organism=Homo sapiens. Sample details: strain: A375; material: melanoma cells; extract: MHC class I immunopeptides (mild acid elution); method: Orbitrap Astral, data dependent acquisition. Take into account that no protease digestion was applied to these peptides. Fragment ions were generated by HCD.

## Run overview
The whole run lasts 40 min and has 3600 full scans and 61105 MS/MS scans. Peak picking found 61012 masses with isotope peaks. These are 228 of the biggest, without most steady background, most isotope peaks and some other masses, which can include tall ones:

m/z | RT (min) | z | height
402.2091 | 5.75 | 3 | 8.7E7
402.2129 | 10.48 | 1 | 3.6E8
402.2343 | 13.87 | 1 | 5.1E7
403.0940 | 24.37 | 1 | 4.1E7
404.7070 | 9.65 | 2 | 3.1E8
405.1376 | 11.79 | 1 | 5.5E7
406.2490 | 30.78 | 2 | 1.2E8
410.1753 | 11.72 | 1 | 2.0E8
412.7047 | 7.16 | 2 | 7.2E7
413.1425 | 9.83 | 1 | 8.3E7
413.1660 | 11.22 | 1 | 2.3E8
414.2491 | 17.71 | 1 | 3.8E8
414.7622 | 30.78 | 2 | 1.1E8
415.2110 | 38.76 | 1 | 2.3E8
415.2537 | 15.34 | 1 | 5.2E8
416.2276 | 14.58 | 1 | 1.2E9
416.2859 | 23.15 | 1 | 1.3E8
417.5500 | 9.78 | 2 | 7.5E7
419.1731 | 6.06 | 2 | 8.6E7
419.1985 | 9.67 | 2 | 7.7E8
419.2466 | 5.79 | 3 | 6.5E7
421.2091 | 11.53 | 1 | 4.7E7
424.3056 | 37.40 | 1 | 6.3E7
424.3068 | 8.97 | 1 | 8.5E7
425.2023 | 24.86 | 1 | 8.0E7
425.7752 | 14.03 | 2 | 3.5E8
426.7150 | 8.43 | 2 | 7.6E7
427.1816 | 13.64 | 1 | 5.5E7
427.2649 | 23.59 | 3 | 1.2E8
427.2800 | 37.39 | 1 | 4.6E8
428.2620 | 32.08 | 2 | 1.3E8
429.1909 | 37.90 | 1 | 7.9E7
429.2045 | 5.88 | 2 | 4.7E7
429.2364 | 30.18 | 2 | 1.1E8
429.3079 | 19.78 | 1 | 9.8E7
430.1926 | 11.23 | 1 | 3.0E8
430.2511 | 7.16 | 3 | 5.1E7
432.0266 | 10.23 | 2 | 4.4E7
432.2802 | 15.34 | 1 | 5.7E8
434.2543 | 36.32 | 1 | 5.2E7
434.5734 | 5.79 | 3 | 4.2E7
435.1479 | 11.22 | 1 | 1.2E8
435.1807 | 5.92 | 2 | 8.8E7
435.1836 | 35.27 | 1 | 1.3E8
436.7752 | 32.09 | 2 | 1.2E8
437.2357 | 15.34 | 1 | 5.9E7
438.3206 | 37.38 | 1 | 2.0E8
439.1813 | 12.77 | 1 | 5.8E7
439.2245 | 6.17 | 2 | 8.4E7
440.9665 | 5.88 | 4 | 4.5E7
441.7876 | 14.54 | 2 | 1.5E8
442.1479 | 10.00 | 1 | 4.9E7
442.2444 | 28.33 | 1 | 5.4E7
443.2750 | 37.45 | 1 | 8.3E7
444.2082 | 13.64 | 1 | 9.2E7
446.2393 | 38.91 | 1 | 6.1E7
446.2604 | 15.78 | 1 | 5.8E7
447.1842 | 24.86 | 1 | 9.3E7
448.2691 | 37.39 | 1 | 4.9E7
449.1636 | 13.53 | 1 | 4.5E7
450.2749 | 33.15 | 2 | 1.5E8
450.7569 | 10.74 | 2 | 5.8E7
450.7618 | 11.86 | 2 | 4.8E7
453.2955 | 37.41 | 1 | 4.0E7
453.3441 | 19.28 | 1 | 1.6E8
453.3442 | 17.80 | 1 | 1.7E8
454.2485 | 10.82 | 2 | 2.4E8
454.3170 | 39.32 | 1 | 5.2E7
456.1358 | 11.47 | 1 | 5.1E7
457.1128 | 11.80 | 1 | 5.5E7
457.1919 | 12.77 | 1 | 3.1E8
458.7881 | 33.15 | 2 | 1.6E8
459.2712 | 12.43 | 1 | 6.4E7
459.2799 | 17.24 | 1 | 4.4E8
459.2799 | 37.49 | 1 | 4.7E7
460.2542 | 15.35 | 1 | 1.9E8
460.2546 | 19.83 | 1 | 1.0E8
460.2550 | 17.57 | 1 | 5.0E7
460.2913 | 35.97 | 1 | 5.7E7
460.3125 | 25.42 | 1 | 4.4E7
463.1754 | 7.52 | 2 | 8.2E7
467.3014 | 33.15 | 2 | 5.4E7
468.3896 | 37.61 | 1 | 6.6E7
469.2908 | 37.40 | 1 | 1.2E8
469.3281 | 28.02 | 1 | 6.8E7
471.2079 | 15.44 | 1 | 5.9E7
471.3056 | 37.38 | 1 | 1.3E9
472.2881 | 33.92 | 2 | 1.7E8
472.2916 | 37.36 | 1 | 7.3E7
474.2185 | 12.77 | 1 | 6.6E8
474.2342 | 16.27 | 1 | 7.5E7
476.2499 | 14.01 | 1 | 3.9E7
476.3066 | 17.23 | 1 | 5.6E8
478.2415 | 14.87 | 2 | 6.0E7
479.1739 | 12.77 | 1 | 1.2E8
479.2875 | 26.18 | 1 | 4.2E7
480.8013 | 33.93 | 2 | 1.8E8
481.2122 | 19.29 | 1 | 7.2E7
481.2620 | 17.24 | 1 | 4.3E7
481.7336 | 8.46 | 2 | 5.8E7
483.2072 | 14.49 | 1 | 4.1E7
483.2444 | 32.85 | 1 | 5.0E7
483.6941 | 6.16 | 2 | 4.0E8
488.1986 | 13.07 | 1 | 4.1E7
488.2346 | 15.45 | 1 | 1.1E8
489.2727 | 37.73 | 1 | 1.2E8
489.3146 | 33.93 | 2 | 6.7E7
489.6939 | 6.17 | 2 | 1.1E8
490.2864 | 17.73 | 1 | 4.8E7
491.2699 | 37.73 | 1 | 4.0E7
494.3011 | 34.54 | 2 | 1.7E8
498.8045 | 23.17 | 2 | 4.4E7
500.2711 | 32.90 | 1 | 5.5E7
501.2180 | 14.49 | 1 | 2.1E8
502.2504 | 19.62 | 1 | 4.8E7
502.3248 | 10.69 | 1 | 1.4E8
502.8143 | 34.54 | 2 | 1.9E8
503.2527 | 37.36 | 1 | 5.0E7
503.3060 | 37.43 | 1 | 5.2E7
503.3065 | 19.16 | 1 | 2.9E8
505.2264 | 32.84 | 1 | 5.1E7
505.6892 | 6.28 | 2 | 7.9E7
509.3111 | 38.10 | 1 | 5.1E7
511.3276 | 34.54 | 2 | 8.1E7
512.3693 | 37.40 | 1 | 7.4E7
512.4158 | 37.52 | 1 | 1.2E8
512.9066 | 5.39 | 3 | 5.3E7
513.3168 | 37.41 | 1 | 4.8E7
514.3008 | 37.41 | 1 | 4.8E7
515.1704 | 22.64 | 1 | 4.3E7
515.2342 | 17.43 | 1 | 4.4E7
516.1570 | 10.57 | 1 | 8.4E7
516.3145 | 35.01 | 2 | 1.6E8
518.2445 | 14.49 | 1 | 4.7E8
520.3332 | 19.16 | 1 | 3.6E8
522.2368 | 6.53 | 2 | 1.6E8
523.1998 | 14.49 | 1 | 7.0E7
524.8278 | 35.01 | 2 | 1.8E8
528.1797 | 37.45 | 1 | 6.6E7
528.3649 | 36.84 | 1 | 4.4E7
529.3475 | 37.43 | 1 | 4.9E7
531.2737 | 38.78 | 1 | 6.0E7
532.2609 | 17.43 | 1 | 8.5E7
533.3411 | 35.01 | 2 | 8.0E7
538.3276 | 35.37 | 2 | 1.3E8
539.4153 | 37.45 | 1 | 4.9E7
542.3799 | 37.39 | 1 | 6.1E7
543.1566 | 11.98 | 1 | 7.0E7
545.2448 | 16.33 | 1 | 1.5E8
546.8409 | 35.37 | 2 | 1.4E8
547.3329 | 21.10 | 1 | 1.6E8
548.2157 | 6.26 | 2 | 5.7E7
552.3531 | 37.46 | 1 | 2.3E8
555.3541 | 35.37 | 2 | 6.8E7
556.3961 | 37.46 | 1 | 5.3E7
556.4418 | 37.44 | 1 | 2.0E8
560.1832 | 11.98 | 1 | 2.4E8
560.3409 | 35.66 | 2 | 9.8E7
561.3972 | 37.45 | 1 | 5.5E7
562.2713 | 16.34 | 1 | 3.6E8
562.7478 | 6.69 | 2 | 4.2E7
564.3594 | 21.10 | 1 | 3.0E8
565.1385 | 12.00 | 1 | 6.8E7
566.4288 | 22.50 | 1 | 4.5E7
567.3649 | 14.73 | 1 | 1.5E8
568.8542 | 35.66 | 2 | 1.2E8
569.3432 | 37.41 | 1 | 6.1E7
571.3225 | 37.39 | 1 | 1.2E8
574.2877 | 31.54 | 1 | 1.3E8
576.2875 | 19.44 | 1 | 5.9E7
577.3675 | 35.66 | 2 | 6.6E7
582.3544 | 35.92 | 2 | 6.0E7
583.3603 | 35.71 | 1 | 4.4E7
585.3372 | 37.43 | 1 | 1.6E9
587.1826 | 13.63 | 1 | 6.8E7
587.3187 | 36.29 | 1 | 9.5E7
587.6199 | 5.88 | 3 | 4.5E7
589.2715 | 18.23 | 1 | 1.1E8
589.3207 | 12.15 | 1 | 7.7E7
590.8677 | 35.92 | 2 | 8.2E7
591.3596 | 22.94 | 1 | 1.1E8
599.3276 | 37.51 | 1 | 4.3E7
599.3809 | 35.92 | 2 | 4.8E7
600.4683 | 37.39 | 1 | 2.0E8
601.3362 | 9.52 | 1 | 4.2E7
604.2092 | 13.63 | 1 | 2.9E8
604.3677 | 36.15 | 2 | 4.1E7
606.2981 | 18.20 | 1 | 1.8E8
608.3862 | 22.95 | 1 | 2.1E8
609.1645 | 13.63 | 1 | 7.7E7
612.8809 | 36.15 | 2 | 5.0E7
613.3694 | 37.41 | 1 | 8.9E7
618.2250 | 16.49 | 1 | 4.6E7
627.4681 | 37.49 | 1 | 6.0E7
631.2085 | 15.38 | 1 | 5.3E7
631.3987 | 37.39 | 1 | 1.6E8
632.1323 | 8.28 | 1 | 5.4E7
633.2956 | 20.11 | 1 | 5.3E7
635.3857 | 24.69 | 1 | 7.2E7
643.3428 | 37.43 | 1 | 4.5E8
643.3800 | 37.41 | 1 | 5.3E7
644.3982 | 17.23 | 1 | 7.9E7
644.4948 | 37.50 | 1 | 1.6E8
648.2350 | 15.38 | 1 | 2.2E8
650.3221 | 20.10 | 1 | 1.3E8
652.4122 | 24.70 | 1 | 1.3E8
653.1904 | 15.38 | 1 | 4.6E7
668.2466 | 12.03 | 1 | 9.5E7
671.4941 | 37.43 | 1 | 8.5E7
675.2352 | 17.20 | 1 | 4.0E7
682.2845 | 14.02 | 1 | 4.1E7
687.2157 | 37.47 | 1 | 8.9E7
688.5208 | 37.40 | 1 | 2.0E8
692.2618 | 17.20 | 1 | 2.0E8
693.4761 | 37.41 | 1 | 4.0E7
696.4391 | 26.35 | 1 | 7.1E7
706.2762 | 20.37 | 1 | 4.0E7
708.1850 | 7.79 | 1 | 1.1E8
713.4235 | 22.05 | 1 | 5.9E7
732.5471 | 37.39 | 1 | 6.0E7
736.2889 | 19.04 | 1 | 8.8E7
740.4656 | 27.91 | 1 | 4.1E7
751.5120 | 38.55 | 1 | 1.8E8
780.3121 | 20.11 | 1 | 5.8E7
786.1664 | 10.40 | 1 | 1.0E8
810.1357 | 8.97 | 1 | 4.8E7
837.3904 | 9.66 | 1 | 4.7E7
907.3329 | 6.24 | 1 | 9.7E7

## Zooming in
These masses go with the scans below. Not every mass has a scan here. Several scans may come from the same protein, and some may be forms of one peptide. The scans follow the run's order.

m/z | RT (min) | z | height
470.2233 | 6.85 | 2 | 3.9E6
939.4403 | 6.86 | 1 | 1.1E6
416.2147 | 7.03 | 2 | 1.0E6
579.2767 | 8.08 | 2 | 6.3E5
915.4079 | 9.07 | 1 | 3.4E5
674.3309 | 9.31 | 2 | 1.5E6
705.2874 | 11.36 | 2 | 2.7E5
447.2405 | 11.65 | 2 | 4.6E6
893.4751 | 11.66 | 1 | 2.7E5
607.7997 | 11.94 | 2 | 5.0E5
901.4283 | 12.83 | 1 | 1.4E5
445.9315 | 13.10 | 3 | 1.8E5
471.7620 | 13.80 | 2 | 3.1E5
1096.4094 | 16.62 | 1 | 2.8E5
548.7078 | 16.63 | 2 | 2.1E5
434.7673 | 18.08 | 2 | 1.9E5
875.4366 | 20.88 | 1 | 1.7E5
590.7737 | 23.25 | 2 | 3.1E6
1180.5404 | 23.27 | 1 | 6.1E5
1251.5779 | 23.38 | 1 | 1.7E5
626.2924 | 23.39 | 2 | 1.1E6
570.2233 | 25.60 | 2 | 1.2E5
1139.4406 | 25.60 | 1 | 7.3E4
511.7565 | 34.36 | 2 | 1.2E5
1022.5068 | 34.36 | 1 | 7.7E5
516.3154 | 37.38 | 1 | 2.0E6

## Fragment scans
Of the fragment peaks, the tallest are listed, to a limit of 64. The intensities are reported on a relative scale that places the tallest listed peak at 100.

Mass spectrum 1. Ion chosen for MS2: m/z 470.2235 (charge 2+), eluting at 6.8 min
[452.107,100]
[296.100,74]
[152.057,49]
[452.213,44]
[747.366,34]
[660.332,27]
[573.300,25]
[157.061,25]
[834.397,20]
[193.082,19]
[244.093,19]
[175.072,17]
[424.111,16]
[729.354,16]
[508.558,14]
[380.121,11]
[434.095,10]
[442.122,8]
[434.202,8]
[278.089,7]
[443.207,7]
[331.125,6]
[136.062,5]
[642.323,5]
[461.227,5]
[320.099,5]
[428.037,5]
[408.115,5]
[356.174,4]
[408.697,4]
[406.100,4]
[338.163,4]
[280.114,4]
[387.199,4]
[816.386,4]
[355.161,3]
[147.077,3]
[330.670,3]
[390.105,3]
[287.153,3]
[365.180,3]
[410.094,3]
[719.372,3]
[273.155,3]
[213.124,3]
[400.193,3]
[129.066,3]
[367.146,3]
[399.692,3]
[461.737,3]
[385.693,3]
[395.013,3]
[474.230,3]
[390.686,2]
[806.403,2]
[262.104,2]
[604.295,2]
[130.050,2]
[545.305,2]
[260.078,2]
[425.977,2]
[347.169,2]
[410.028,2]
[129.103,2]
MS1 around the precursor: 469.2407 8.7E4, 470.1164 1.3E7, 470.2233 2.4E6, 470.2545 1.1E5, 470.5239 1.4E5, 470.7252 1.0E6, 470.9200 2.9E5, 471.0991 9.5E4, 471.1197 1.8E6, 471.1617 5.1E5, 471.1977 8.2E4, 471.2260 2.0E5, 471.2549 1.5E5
Leading candidate: (ac)-STRSVSSSS
Conf.: 99%
From: Vimentin (VIM, P08670)
Assignments:
130.050 b1
175.072 y2-H2O
193.082 y2
262.104 y3-H2O
280.114 y3
287.153 b5^2
330.670 b6^2
365.180 b7-H2O^2
367.146 y4
387.199 b3
408.697 b8-H2O^2
474.230 b4
545.305 a5
573.300 b5
642.323 b6-H2O
660.332 b6
719.372 a7
729.354 b7-H2O
747.366 b7
806.403 a8
816.386 b8-H2O
834.397 b8

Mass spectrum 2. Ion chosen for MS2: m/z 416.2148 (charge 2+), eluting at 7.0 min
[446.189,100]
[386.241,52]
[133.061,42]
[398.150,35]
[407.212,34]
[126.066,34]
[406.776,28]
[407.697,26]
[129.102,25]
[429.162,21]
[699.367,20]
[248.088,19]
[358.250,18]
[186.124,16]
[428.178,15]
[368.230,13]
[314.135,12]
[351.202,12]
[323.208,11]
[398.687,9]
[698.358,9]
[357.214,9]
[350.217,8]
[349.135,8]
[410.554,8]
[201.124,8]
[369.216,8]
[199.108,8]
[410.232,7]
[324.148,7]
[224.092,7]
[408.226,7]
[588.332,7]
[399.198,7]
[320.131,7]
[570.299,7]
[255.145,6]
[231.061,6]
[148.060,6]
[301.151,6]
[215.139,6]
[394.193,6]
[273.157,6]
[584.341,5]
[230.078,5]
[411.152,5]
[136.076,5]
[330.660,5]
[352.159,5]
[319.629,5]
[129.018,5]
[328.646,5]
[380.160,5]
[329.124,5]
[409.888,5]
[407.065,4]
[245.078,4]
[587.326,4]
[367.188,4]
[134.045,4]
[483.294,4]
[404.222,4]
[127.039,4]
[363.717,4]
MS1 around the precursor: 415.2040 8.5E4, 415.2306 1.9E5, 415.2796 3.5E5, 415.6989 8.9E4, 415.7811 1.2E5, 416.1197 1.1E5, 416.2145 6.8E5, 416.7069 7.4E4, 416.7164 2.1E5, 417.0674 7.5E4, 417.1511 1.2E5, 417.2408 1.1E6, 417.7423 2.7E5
Leading candidate: GKSIPTDN
Conf.: 99%
From: NAD(P)H dehydrogenase [quinone] 1 (NQO1, P15559)
Assignments:
133.061 y1
186.124 b2
199.108 int PT
201.124 int SI
230.078 y2-H2O
231.061 y2-NH3
248.088 y2
255.145 b3-H2O
273.157 b3
314.135 int PTD
349.135 y3
358.250 a4
368.230 b4-H2O
369.216 b4-NH3
386.241 b4
407.212 precursor-H2O^2
407.697 precursor-NH3^2
428.178 y4-H2O
429.162 y4-NH3
446.189 y4
483.294 b5
584.341 b6
699.367 b7

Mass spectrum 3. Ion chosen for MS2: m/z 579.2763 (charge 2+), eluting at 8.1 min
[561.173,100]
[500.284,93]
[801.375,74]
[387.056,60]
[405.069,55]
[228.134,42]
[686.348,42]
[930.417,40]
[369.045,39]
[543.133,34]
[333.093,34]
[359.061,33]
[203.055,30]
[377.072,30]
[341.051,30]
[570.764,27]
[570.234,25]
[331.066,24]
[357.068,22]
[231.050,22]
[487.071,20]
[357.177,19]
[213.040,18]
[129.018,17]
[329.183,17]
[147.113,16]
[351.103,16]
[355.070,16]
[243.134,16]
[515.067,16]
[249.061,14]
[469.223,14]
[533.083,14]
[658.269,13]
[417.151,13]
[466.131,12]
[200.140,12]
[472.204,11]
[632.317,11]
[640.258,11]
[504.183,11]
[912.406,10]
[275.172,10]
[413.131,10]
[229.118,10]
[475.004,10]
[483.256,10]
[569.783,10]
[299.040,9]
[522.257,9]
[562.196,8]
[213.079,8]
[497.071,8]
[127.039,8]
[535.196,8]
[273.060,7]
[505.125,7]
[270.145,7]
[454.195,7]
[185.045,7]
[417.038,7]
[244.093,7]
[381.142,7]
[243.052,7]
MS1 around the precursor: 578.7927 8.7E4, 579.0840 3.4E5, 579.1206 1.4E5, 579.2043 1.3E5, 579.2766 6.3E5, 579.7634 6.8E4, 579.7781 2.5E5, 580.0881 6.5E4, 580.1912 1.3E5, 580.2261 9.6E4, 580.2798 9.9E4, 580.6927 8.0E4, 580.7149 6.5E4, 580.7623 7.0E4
Leading candidate: GGLEDGEPQQK
Conf.: 99%
From: Zinc phosphodiesterase ELAC protein 2 (ELAC2, Q9BQ52)
Assignments:
147.113 y1
200.140 a3
228.134 b3
275.172 y2
329.183 a4
357.177 b4
454.195 b5-H2O
472.204 b5
483.256 y4-NH3
500.284 y4
522.257 y9^2
570.764 precursor-NH3^2
640.258 b7-H2O
658.269 b7
686.348 y6
801.375 y7
912.406 y8-H2O
930.417 y8

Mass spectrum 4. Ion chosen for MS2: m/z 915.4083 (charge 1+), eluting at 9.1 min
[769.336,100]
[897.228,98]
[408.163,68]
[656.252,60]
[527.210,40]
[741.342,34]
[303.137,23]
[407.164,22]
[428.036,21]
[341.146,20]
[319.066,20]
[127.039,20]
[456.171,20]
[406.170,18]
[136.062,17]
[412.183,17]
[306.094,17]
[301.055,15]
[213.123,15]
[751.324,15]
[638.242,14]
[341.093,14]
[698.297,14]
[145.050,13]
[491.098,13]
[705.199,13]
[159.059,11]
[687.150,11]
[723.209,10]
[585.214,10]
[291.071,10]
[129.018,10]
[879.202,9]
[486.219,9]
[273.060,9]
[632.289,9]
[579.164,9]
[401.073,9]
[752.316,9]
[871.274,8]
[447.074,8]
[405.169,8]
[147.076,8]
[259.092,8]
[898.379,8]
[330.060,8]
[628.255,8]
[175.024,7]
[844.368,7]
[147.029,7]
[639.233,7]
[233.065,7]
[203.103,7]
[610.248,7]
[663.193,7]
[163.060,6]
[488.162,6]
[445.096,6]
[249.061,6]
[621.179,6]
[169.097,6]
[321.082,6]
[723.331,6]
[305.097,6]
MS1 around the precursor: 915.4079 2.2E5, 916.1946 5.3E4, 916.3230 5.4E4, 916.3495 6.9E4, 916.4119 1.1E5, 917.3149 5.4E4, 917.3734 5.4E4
Leading candidate: APDQDEIQ
Conf.: 99%
From: Lysosomal protective protein (CTSA, P10619)
Assignments:
147.076 y1
169.097 b2
341.146 int PDQ
412.183 b4
456.171 int PDQD
486.219 y4-H2O
488.162 int DQDE
527.210 b5
585.214 int PDQDE
628.255 a6
632.289 y5
638.242 b6-H2O
656.252 b6
698.297 int PDQDEI
741.342 a7
751.324 b7-H2O
752.316 b7-NH3
769.336 b7
844.368 y7
898.379 precursor-NH3

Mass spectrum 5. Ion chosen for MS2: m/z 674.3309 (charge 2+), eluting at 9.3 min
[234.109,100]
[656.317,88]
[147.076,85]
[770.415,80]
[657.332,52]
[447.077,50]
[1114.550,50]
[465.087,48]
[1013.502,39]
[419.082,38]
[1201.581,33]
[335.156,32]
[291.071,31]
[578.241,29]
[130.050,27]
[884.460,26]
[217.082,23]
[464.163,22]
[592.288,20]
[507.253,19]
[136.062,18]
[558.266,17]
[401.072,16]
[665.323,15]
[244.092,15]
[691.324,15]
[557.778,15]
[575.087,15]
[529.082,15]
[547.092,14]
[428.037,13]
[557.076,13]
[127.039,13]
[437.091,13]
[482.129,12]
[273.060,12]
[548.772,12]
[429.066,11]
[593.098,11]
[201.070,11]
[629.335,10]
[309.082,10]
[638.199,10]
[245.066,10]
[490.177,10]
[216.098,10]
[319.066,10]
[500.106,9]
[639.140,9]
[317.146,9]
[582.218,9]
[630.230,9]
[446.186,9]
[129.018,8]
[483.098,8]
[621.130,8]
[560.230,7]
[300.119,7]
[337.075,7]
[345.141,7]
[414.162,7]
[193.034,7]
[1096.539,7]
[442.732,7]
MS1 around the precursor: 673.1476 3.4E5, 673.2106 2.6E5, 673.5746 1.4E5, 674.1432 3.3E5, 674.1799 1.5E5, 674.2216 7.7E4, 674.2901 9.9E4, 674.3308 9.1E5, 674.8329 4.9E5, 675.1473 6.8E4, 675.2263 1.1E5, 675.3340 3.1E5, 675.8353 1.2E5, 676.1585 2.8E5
Leading candidate: TRDGQVINETSQ
Conf.: 99%
From: Vimentin (VIM, P08670)
Assignments:
130.050 y1-NH3
147.076 y1
216.098 y2-H2O
217.082 y2-NH3
234.109 y2
244.092 int NE
317.146 y3-H2O
335.156 y3
345.141 int NET
442.732 b8^2
446.186 y4-H2O
507.253 b9^2
548.772 b10-H2O^2
557.778 b10^2
558.266 b5
560.230 y5-H2O
578.241 y5
592.288 b11-H2O^2
629.335 a6
657.332 b6
665.323 precursor-H2O^2
691.324 y6
770.415 b7
884.460 b8
1013.502 b9
1096.539 b10-H2O
1114.550 b10
1201.581 b11

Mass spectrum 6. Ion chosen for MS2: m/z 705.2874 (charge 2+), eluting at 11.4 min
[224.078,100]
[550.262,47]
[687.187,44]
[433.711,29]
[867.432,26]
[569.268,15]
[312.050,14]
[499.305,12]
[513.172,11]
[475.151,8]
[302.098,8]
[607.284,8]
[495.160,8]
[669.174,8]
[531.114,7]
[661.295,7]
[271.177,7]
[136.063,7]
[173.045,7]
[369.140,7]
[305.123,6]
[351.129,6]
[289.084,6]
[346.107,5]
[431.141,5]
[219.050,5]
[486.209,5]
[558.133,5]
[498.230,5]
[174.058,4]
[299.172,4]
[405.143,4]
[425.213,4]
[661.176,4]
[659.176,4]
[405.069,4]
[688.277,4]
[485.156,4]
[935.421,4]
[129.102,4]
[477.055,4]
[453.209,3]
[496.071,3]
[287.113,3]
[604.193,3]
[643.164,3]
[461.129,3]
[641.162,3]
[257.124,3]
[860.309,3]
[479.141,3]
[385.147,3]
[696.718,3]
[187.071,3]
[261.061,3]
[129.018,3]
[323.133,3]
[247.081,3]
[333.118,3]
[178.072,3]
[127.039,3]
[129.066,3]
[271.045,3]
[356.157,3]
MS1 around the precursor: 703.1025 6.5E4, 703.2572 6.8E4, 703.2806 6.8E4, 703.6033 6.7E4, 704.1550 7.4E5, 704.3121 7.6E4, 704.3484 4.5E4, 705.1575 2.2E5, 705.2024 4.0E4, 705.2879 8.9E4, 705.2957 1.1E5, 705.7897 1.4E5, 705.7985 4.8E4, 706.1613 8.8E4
Leading candidate: (ac)-MDGEEQQPPHEA
Conf.: 99%
From: TraB domain-containing protein (TRABD, Q9H4I3)
Assignments:
174.058 b1
289.084 b2
346.107 b3
356.157 y3
453.209 y4
475.151 b4
550.262 y5
604.193 b5
661.295 y6-NH3
860.309 b7
935.421 y8

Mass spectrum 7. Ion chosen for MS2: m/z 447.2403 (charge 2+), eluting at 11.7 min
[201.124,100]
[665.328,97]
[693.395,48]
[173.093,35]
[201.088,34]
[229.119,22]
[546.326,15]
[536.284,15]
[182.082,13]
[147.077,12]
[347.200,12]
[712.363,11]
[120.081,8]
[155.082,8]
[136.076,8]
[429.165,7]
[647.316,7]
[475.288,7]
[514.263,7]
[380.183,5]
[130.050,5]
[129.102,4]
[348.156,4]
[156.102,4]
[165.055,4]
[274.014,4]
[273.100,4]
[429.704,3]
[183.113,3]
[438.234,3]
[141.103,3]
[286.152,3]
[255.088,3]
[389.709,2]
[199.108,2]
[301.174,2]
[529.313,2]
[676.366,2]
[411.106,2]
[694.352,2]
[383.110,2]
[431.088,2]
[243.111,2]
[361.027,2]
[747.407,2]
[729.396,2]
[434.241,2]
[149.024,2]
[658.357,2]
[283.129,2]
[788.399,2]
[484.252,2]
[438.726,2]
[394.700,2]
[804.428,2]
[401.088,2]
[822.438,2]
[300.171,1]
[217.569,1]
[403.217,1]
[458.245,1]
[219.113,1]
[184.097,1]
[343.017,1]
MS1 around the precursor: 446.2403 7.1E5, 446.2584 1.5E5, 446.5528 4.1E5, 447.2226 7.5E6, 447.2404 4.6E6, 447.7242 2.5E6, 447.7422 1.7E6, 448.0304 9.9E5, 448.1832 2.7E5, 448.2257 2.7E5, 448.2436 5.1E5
Leading candidate: AEFAKSLQ
Conf.: 99%
From: Multiple coagulation factor deficiency protein 2 (MCFD2, Q8NI22)
Assignments:
120.081 immonium F
130.050 y1-NH3
147.077 y1
173.093 a2
201.088 b2
348.156 b3
434.241 int FAKS
438.234 precursor-H2O^2
438.726 precursor-NH3^2
475.288 y4
546.326 y5
676.366 y6-NH3
693.395 y6
729.396 b7-H2O
747.407 b7
804.428 y7-H2O
822.438 y7

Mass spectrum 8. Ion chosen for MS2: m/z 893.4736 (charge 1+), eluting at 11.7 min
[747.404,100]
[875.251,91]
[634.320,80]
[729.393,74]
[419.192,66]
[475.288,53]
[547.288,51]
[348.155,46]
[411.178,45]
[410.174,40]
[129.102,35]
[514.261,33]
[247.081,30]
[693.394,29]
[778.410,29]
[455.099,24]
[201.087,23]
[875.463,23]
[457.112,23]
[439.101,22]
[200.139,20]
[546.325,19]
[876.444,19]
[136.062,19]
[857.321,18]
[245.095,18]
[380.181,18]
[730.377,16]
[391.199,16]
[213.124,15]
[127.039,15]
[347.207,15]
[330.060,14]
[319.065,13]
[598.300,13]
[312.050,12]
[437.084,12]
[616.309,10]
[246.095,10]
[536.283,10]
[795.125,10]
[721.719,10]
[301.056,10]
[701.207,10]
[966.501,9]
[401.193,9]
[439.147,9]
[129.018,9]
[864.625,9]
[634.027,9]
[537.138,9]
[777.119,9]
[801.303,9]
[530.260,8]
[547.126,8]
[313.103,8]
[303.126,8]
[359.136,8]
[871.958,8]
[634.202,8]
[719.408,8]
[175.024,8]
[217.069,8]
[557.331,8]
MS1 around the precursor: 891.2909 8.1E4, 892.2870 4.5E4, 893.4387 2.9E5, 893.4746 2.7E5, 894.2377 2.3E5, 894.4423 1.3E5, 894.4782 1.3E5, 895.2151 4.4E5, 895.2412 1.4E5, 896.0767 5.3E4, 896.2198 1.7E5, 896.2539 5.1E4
The same neutral mass as scan 7, at another charge and at about the same time. The peaks in common include scan 7's b2, b3, b7, y4, y5 and y6.
Leading candidate: AEFAKSLQ
Conf.: 99%
From: Multiple coagulation factor deficiency protein 2 (MCFD2, Q8NI22)
Assignments:
200.139 int AK
201.087 b2
347.207 int FAK
348.155 b3
391.199 a4
419.192 b4
475.288 y4
530.260 b5-NH3
546.325 y5
547.288 b5
616.309 b6-H2O
634.320 b6
693.394 y6
719.408 a7
729.393 b7-H2O
730.377 b7-NH3
747.404 b7
875.463 precursor-H2O
876.444 precursor-NH3

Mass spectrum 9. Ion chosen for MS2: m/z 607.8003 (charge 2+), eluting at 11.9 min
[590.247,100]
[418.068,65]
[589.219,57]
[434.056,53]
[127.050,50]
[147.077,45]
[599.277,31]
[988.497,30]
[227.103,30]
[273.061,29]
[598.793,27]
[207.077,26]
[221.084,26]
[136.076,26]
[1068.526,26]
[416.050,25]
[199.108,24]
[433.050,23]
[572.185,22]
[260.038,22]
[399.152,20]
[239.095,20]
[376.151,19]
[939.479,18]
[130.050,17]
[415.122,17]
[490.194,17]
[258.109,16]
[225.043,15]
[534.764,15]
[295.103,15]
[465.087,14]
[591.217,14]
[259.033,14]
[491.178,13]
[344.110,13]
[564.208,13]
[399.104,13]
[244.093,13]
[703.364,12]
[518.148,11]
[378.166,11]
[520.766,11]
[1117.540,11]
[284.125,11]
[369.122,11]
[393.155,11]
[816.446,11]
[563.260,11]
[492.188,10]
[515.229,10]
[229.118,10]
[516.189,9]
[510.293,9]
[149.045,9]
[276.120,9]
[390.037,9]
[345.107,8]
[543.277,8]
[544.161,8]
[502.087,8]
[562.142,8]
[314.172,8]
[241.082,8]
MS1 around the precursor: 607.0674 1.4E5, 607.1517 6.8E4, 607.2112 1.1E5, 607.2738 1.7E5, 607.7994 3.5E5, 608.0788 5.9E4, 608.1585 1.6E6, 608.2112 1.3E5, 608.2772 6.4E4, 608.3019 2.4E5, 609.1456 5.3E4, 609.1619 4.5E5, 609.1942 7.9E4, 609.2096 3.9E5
Leading candidate: PEGDLGKEIEQ
Conf.: 99%
From: Eukaryotic translation initiation factor 5A-1 (EIF5A, P63241) (or a close relative)
Assignments:
130.050 y1-NH3
147.077 y1
199.108 a2
227.103 b2
258.109 y2-H2O
276.120 y2
284.125 b3
399.152 b4
534.764 b10^2
598.793 precursor-H2O^2
703.364 y6
816.446 y7
939.479 b9
988.497 y9
1068.526 b10
1117.540 y10

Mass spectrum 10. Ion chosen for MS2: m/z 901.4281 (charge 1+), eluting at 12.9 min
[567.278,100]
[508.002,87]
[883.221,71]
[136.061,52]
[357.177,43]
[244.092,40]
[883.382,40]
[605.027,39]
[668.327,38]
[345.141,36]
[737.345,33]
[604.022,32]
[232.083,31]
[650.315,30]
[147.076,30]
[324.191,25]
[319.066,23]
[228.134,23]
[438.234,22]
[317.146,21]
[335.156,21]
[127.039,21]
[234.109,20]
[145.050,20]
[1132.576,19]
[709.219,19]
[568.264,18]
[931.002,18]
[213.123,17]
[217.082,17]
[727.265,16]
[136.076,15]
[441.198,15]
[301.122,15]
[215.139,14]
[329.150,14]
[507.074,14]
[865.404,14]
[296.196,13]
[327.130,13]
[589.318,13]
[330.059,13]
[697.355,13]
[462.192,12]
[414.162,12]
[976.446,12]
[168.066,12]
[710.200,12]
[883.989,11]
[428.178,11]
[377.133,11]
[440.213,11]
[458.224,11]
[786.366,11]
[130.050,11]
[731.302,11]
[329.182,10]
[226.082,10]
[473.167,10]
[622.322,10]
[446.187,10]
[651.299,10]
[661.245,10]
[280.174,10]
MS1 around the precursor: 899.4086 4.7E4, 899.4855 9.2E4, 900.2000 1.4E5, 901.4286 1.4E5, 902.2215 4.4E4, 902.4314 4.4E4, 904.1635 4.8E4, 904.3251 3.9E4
Against scan 5, this peptide measures about 446.23 Da lighter. Shared peaks include that scan's y1, y2 and y3. Moved by the same mass: that scan's b7 to 324.191 (b3 here), b8 to 438.234 (b4 here), b9 to 567.278 (b5 here), b10 to 668.327 (b6 here).
Leading candidate: (pyro)-QVINETSQ
Conf.: 99%
From: Vimentin (VIM, P08670)
Assignments:
147.076 y1
234.109 y2
296.196 a3
317.146 y3-H2O
324.191 b3
327.130 int NET-H2O
335.156 y3
345.141 int NET
357.177 int INE
438.234 b4
446.187 y4-H2O
458.224 int INET
567.278 b5
650.315 b6-H2O
651.299 b6-NH3
668.327 b6
737.345 b7-H2O

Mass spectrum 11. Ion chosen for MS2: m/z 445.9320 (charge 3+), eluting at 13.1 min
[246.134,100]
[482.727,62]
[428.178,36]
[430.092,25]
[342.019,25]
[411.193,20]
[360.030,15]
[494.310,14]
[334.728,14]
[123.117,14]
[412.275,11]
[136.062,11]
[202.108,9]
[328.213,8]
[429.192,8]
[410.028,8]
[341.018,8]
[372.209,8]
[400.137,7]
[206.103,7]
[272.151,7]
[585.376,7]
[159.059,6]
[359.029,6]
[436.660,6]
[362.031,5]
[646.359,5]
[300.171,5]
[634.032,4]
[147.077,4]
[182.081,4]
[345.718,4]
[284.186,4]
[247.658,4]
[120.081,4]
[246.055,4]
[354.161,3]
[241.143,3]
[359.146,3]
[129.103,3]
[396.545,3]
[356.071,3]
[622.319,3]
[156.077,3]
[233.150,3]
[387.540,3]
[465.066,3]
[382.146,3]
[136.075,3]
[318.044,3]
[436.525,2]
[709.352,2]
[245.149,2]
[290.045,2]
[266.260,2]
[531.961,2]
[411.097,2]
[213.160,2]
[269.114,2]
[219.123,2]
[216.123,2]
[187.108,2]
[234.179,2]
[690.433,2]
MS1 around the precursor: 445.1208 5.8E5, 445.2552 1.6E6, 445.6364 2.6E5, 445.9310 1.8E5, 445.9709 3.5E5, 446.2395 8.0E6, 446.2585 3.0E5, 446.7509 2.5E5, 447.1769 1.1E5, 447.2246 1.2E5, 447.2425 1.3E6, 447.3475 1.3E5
Leading candidate: FAKEVAPVPKIH
Conf.: 90%
From: Nicotinate-nucleotide pyrophosphorylase [carboxylating] (QPRT, Q15274)
Assignments:
120.081 immonium F
156.077 y1
247.658 y4^2
345.718 y6^2
372.209 b7^2
494.310 y4
646.359 b6
690.433 y6

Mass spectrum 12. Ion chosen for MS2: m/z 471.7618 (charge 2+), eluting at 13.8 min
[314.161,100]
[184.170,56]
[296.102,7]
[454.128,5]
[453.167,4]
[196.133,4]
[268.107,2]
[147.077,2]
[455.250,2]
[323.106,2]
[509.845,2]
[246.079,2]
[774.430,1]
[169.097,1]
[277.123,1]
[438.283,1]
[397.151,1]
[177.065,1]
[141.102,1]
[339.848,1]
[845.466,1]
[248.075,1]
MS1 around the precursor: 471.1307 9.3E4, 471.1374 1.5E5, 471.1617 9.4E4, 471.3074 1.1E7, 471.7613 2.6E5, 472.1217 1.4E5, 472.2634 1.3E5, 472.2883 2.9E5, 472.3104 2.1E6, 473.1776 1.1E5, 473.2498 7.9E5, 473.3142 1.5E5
Leading candidate: PALRPGGFQ
Conf.: 90%
From: Sequestosome-1 (SQSTM1, Q13501)
Assignments:
141.102 a2
147.077 y1
169.097 b2
438.283 b4
774.430 y7
845.466 y8

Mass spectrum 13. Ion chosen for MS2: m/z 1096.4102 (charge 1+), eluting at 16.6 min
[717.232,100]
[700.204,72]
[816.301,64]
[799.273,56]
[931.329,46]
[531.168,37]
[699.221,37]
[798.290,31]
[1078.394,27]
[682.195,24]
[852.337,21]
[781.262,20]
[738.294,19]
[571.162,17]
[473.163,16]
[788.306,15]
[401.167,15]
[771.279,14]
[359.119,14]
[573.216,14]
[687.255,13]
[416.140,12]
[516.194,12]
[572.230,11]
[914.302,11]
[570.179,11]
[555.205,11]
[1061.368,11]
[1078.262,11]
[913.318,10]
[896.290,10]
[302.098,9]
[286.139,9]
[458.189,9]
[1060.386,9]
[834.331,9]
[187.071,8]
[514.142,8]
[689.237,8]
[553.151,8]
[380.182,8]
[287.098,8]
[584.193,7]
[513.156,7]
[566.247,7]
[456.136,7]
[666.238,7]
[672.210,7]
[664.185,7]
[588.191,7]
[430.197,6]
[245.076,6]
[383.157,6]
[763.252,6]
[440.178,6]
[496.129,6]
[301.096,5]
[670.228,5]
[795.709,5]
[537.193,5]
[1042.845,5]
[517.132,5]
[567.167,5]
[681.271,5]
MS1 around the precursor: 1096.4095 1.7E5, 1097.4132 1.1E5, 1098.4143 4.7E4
Leading candidate: DENGDGEVDF
Conf.: 99%
From: Protein S100-A1 (S100A1, P23297)
Assignments:
187.071 int GE
245.076 b2
286.139 int GEV
287.098 int NGD
302.098 int DGE
359.119 b3
380.182 y3
401.167 int DGEV
416.140 b4
513.156 b5-H2O
514.142 b5-NH3
531.168 b5
566.247 y5
570.179 b6-H2O
571.162 b6-NH3
588.191 b6
681.271 y6
689.237 a7
699.221 b7-H2O
700.204 b7-NH3
717.232 b7
738.294 y7
788.306 a8
798.290 b8-H2O
799.273 b8-NH3
816.301 b8
834.331 y8-H2O
852.337 y8
913.318 b9-H2O
914.302 b9-NH3
931.329 b9
1078.394 precursor-H2O

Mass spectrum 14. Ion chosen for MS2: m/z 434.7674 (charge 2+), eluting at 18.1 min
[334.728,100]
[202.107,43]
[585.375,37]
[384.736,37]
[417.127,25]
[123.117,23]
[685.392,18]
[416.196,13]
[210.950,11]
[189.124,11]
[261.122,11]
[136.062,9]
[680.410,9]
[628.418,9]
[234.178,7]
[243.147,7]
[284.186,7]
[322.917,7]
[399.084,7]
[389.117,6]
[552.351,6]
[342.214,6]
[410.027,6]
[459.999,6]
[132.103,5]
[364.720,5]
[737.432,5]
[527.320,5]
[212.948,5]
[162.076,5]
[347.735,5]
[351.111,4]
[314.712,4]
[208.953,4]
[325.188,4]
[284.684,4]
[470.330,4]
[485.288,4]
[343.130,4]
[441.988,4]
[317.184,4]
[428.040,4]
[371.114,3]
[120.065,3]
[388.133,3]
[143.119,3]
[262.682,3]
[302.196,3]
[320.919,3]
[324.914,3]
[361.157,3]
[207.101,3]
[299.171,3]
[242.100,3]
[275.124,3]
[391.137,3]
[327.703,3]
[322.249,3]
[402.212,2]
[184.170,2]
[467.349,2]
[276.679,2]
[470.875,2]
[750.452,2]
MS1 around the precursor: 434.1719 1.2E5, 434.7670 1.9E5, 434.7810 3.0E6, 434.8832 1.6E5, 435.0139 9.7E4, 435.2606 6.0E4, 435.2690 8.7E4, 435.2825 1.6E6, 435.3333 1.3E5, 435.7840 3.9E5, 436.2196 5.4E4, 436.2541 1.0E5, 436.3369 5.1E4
Leading candidate: KVNPIQGL
Conf.: 90%
From: Cytochrome c oxidase subunit 4 isoform 1, mitochondrial (COX4I1, P13073)
Assignments:
132.103 y1
189.124 y2
276.679 b5^2
299.171 y3-H2O
317.184 y3
325.188 b3-NH3
342.214 b3
527.320 y5
552.351 b5
680.410 b6
737.432 b7

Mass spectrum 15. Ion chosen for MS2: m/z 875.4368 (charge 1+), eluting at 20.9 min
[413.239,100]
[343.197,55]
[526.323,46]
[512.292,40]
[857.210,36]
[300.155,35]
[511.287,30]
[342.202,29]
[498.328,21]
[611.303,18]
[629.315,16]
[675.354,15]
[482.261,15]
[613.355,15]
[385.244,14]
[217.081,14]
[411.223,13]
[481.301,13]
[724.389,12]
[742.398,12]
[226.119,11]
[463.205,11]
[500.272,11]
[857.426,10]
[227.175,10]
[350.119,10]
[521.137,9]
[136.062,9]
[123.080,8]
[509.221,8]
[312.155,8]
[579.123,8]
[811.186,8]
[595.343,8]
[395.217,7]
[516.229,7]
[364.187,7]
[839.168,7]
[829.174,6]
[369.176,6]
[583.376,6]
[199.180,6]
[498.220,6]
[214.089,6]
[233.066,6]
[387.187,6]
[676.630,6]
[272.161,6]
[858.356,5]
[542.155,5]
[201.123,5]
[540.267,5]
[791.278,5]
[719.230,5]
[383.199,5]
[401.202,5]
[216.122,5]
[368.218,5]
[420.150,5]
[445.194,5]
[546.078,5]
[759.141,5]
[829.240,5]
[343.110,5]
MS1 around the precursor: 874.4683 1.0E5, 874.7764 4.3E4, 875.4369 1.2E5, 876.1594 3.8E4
Leading candidate: LLDALSED
Conf.: 95%
From: Calpastatin (CAST, P20810)
Assignments:
199.180 a2
227.175 b2
272.161 int ALS
300.155 int LDA
342.202 b3
350.119 y3
385.244 a4
387.187 int DALS
401.202 int ALSE
413.239 b4
445.194 y4-H2O
463.205 y4
498.328 a5
516.229 y5-H2O
526.323 b5
595.343 b6-H2O
613.355 b6
724.389 b7-H2O
742.398 b7
857.426 precursor-H2O

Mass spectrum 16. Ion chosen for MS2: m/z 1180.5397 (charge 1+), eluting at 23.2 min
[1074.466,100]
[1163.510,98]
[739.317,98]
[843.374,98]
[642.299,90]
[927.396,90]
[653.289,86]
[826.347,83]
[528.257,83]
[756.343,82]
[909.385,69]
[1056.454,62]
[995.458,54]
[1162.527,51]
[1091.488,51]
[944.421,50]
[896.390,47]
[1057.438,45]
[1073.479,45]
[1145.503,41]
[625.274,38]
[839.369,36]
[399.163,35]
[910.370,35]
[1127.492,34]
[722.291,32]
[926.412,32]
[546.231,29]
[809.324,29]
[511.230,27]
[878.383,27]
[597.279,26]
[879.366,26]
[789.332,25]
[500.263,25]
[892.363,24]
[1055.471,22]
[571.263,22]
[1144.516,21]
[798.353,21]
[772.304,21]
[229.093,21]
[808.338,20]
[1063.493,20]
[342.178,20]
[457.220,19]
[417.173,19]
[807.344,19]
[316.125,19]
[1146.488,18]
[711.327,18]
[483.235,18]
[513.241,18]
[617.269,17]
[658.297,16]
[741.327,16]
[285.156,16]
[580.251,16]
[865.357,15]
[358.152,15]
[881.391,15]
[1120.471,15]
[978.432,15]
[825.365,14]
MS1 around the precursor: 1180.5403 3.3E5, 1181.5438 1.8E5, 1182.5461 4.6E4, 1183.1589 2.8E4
Leading candidate: ANVGWNNSTFA
Conf.: 99%
From: Macrophage migration inhibitory factor (MIF, P14174)
Assignments:
229.093 int NN
285.156 b3
316.125 int NNS
342.178 b4
358.152 int GWN
417.173 int NNST
457.220 int NVGW
500.263 a5
511.230 b5-NH3
528.257 b5
625.274 b6-NH3
642.299 b6
653.289 y6
739.317 b7-NH3
756.343 b7
825.365 b8-H2O
826.347 b8-NH3
839.369 y7
843.374 b8
878.383 y8-H2O
879.366 y8-NH3
896.390 y8
926.412 b9-H2O
927.396 b9-NH3
944.421 b9
978.432 y9-NH3
995.458 y9
1063.493 a10
1073.479 b10-H2O
1074.466 b10-NH3
1091.488 b10
1162.527 precursor-H2O
1163.510 precursor-NH3

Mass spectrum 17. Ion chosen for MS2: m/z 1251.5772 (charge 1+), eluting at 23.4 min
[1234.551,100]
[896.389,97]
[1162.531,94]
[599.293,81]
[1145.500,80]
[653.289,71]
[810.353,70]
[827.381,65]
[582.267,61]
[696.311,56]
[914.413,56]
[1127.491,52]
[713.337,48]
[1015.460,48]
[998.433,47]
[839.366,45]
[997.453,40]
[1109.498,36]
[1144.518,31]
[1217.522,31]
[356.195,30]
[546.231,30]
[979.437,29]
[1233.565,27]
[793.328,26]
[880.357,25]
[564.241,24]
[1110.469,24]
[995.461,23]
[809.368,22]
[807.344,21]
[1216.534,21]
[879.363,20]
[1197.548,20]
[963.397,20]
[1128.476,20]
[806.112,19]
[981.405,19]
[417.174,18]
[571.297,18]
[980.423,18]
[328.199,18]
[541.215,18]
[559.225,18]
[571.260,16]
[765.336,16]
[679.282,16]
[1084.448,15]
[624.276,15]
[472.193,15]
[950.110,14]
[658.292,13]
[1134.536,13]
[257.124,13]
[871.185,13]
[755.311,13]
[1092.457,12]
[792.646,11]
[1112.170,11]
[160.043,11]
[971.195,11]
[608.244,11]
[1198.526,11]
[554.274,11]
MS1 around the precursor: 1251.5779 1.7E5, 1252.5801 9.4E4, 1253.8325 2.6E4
Relative to scan 16, this peptide measures about 71.04 Da heavier. Shared peaks include scan 16's y6, y7, y8 and y9. Shifted by that mass: scan 16's b3 to 356.195 (b4 here), b5 to 599.293 (b6 here), b6 to 713.337 (b7 here), b7 to 827.381 (b8 here), b8 to 914.413 (b9 here).
Leading candidate: AANVGWNNSTFA
Conf.: 99%
From: Macrophage migration inhibitory factor (MIF, P14174)
Assignments:
257.124 b3
328.199 a4
356.195 b4
417.174 int NNST
472.193 int GWNN
571.297 a6
582.267 b6-NH3
599.293 b6
653.289 y6
696.311 b7-NH3
713.337 b7
809.368 b8-H2O
810.353 b8-NH3
827.381 b8
839.366 y7
879.363 y8-NH3
896.389 y8
914.413 b9
995.461 y9
997.453 b10-H2O
998.433 b10-NH3
1015.460 b10
1109.498 y10
1134.536 a11
1144.518 b11-H2O
1145.500 b11-NH3
1162.531 b11
1233.565 precursor-H2O
1234.551 precursor-NH3

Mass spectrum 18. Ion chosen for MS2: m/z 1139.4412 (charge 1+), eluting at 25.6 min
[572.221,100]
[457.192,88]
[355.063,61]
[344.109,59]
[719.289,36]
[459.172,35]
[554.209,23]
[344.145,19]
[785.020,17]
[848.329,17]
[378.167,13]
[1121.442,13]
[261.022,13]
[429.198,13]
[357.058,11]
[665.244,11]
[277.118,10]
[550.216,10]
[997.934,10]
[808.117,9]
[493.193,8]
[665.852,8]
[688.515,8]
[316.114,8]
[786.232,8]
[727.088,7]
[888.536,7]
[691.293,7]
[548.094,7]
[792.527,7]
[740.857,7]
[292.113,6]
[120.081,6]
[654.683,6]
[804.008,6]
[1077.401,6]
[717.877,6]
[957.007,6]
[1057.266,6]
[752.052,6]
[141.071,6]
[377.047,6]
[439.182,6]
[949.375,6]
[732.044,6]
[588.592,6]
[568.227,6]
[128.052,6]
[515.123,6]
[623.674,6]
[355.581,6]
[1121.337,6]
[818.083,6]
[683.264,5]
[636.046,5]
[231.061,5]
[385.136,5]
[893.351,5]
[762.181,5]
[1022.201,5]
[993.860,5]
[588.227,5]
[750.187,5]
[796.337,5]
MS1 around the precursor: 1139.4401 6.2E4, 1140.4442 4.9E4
Leading candidate: (ac)-ADDLDFETGD
Conf.: 99%
From: Eukaryotic translation initiation factor 5A-1 (EIF5A, P63241) (or a close relative)
Assignments:
120.081 immonium F
231.061 int DD
277.118 int FE
292.113 y3
316.114 a3
344.109 b3
344.145 int DDL
378.167 int FET
429.198 a4
457.192 b4
459.172 int DDLD
493.193 int DFET
550.216 y5-H2O
554.209 b5-H2O
568.227 y5
572.221 b5
665.244 y6-H2O
691.293 a6
719.289 b6
796.337 y7
848.329 b7
893.351 y8-H2O
949.375 b8

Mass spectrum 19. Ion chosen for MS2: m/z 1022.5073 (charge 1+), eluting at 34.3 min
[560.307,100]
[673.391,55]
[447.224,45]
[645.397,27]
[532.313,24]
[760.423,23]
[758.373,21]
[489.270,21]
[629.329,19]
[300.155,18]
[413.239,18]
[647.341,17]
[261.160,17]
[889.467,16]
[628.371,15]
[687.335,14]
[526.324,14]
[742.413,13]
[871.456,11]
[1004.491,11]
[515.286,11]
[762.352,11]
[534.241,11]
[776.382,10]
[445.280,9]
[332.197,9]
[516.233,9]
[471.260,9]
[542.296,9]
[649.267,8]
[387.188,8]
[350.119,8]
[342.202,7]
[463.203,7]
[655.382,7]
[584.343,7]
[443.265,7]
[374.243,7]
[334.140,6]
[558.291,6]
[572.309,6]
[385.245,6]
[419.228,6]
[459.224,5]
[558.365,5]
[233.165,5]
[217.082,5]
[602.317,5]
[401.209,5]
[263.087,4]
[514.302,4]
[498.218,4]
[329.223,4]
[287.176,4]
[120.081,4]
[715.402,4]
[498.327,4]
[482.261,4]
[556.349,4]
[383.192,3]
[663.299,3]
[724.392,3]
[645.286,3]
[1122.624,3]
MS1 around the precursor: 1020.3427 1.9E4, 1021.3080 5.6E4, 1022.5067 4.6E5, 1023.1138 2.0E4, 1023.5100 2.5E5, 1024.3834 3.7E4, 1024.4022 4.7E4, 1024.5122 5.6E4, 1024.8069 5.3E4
Relative to scan 15, the neutral mass is about 147.07 Da heavier. Recurring here: that scan's y3 and y4. Shifted by that mass: scan 15's b2 to 374.243 (b3 here), b3 to 489.270 (b4 here), b4 to 560.307 (b5 here), b5 to 673.391 (b6 here), b6 to 760.423 (b7 here).
Leading candidate: FLLDALSED
Conf.: 99%
From: Calpastatin (CAST, P20810)
Assignments:
120.081 immonium F
217.082 int SE
233.165 a2
261.160 b2
263.087 y2
300.155 int LDA
342.202 int LLD
350.119 y3
374.243 b3
387.188 int DALS
401.209 int ALSE
413.239 int LLDA
463.203 y4
471.260 b4-H2O
489.270 b4
516.233 y5-H2O
532.313 a5
534.241 y5
542.296 b5-H2O
560.307 b5
645.397 a6
649.267 y6
655.382 b6-H2O
673.391 b6
742.413 b7-H2O
760.423 b7
762.352 y7
871.456 b8-H2O
889.467 b8
1004.491 precursor-H2O

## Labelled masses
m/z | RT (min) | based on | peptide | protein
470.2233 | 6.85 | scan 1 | (ac)-STRSVSSSS | VIM
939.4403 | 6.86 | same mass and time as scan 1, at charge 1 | (ac)-STRSVSSSS | VIM
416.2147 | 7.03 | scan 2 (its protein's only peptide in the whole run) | GKSIPTDN | NQO1 (rests on one peptide)
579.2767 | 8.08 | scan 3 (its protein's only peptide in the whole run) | GGLEDGEPQQK | ELAC2 (rests on one peptide)
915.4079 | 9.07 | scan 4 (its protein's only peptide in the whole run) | APDQDEIQ | CTSA (rests on one peptide)
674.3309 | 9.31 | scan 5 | TRDGQVINETSQ | VIM
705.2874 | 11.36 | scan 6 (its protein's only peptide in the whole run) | (ac)-MDGEEQQPPHEA | TRABD (rests on one peptide)
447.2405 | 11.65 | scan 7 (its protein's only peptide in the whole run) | AEFAKSLQ | MCFD2 (rests on one peptide)
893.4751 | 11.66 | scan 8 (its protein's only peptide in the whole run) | AEFAKSLQ | MCFD2 (rests on one peptide)
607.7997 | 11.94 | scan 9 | PEGDLGKEIEQ | EIF5A (or a close relative)
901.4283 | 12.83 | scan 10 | (pyro)-QVINETSQ | VIM
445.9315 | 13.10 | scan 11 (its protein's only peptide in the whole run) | FAKEVAPVPKIH | QPRT (rests on one peptide)
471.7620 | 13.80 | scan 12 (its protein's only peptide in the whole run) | PALRPGGFQ | SQSTM1 (rests on one peptide)
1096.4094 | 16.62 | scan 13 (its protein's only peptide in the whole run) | DENGDGEVDF | S100A1 (rests on one peptide)
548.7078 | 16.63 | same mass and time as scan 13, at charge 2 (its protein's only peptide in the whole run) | DENGDGEVDF | S100A1 (rests on one peptide)
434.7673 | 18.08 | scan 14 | KVNPIQGL | COX4I1
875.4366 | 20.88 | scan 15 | LLDALSED | CAST
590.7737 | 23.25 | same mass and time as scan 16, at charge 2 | ANVGWNNSTFA | MIF
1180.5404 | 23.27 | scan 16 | ANVGWNNSTFA | MIF
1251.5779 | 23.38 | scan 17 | AANVGWNNSTFA | MIF
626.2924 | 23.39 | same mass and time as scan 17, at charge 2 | AANVGWNNSTFA | MIF
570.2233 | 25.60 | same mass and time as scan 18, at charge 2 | (ac)-ADDLDFETGD | EIF5A (or a close relative)
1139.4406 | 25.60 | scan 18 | (ac)-ADDLDFETGD | EIF5A (or a close relative)
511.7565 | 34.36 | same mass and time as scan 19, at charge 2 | FLLDALSED | CAST
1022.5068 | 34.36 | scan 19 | FLLDALSED | CAST
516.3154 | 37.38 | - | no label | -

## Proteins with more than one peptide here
- Scans 1, 5 and 10: 3 peptides of Vimentin (VIM, P08670). These scans cover residues 2-10 and 449-460 of its 466 residues.
- Scans 9 and 18: 2 peptides of Eukaryotic translation initiation factor 5A-1 (EIF5A, P63241). These scans cover residues 2-11 and 115-125 of its 154 residues. Each could also come from a close relative.
- Scans 15 and 19: 2 peptides of Calpastatin (CAST, P20810). These scans cover residues 510-518 of its 708 residues.
- Scans 16 and 17: 2 peptides of Macrophage migration inhibitory factor (MIF, P14174). These scans cover residues 104-115 of its 115 residues.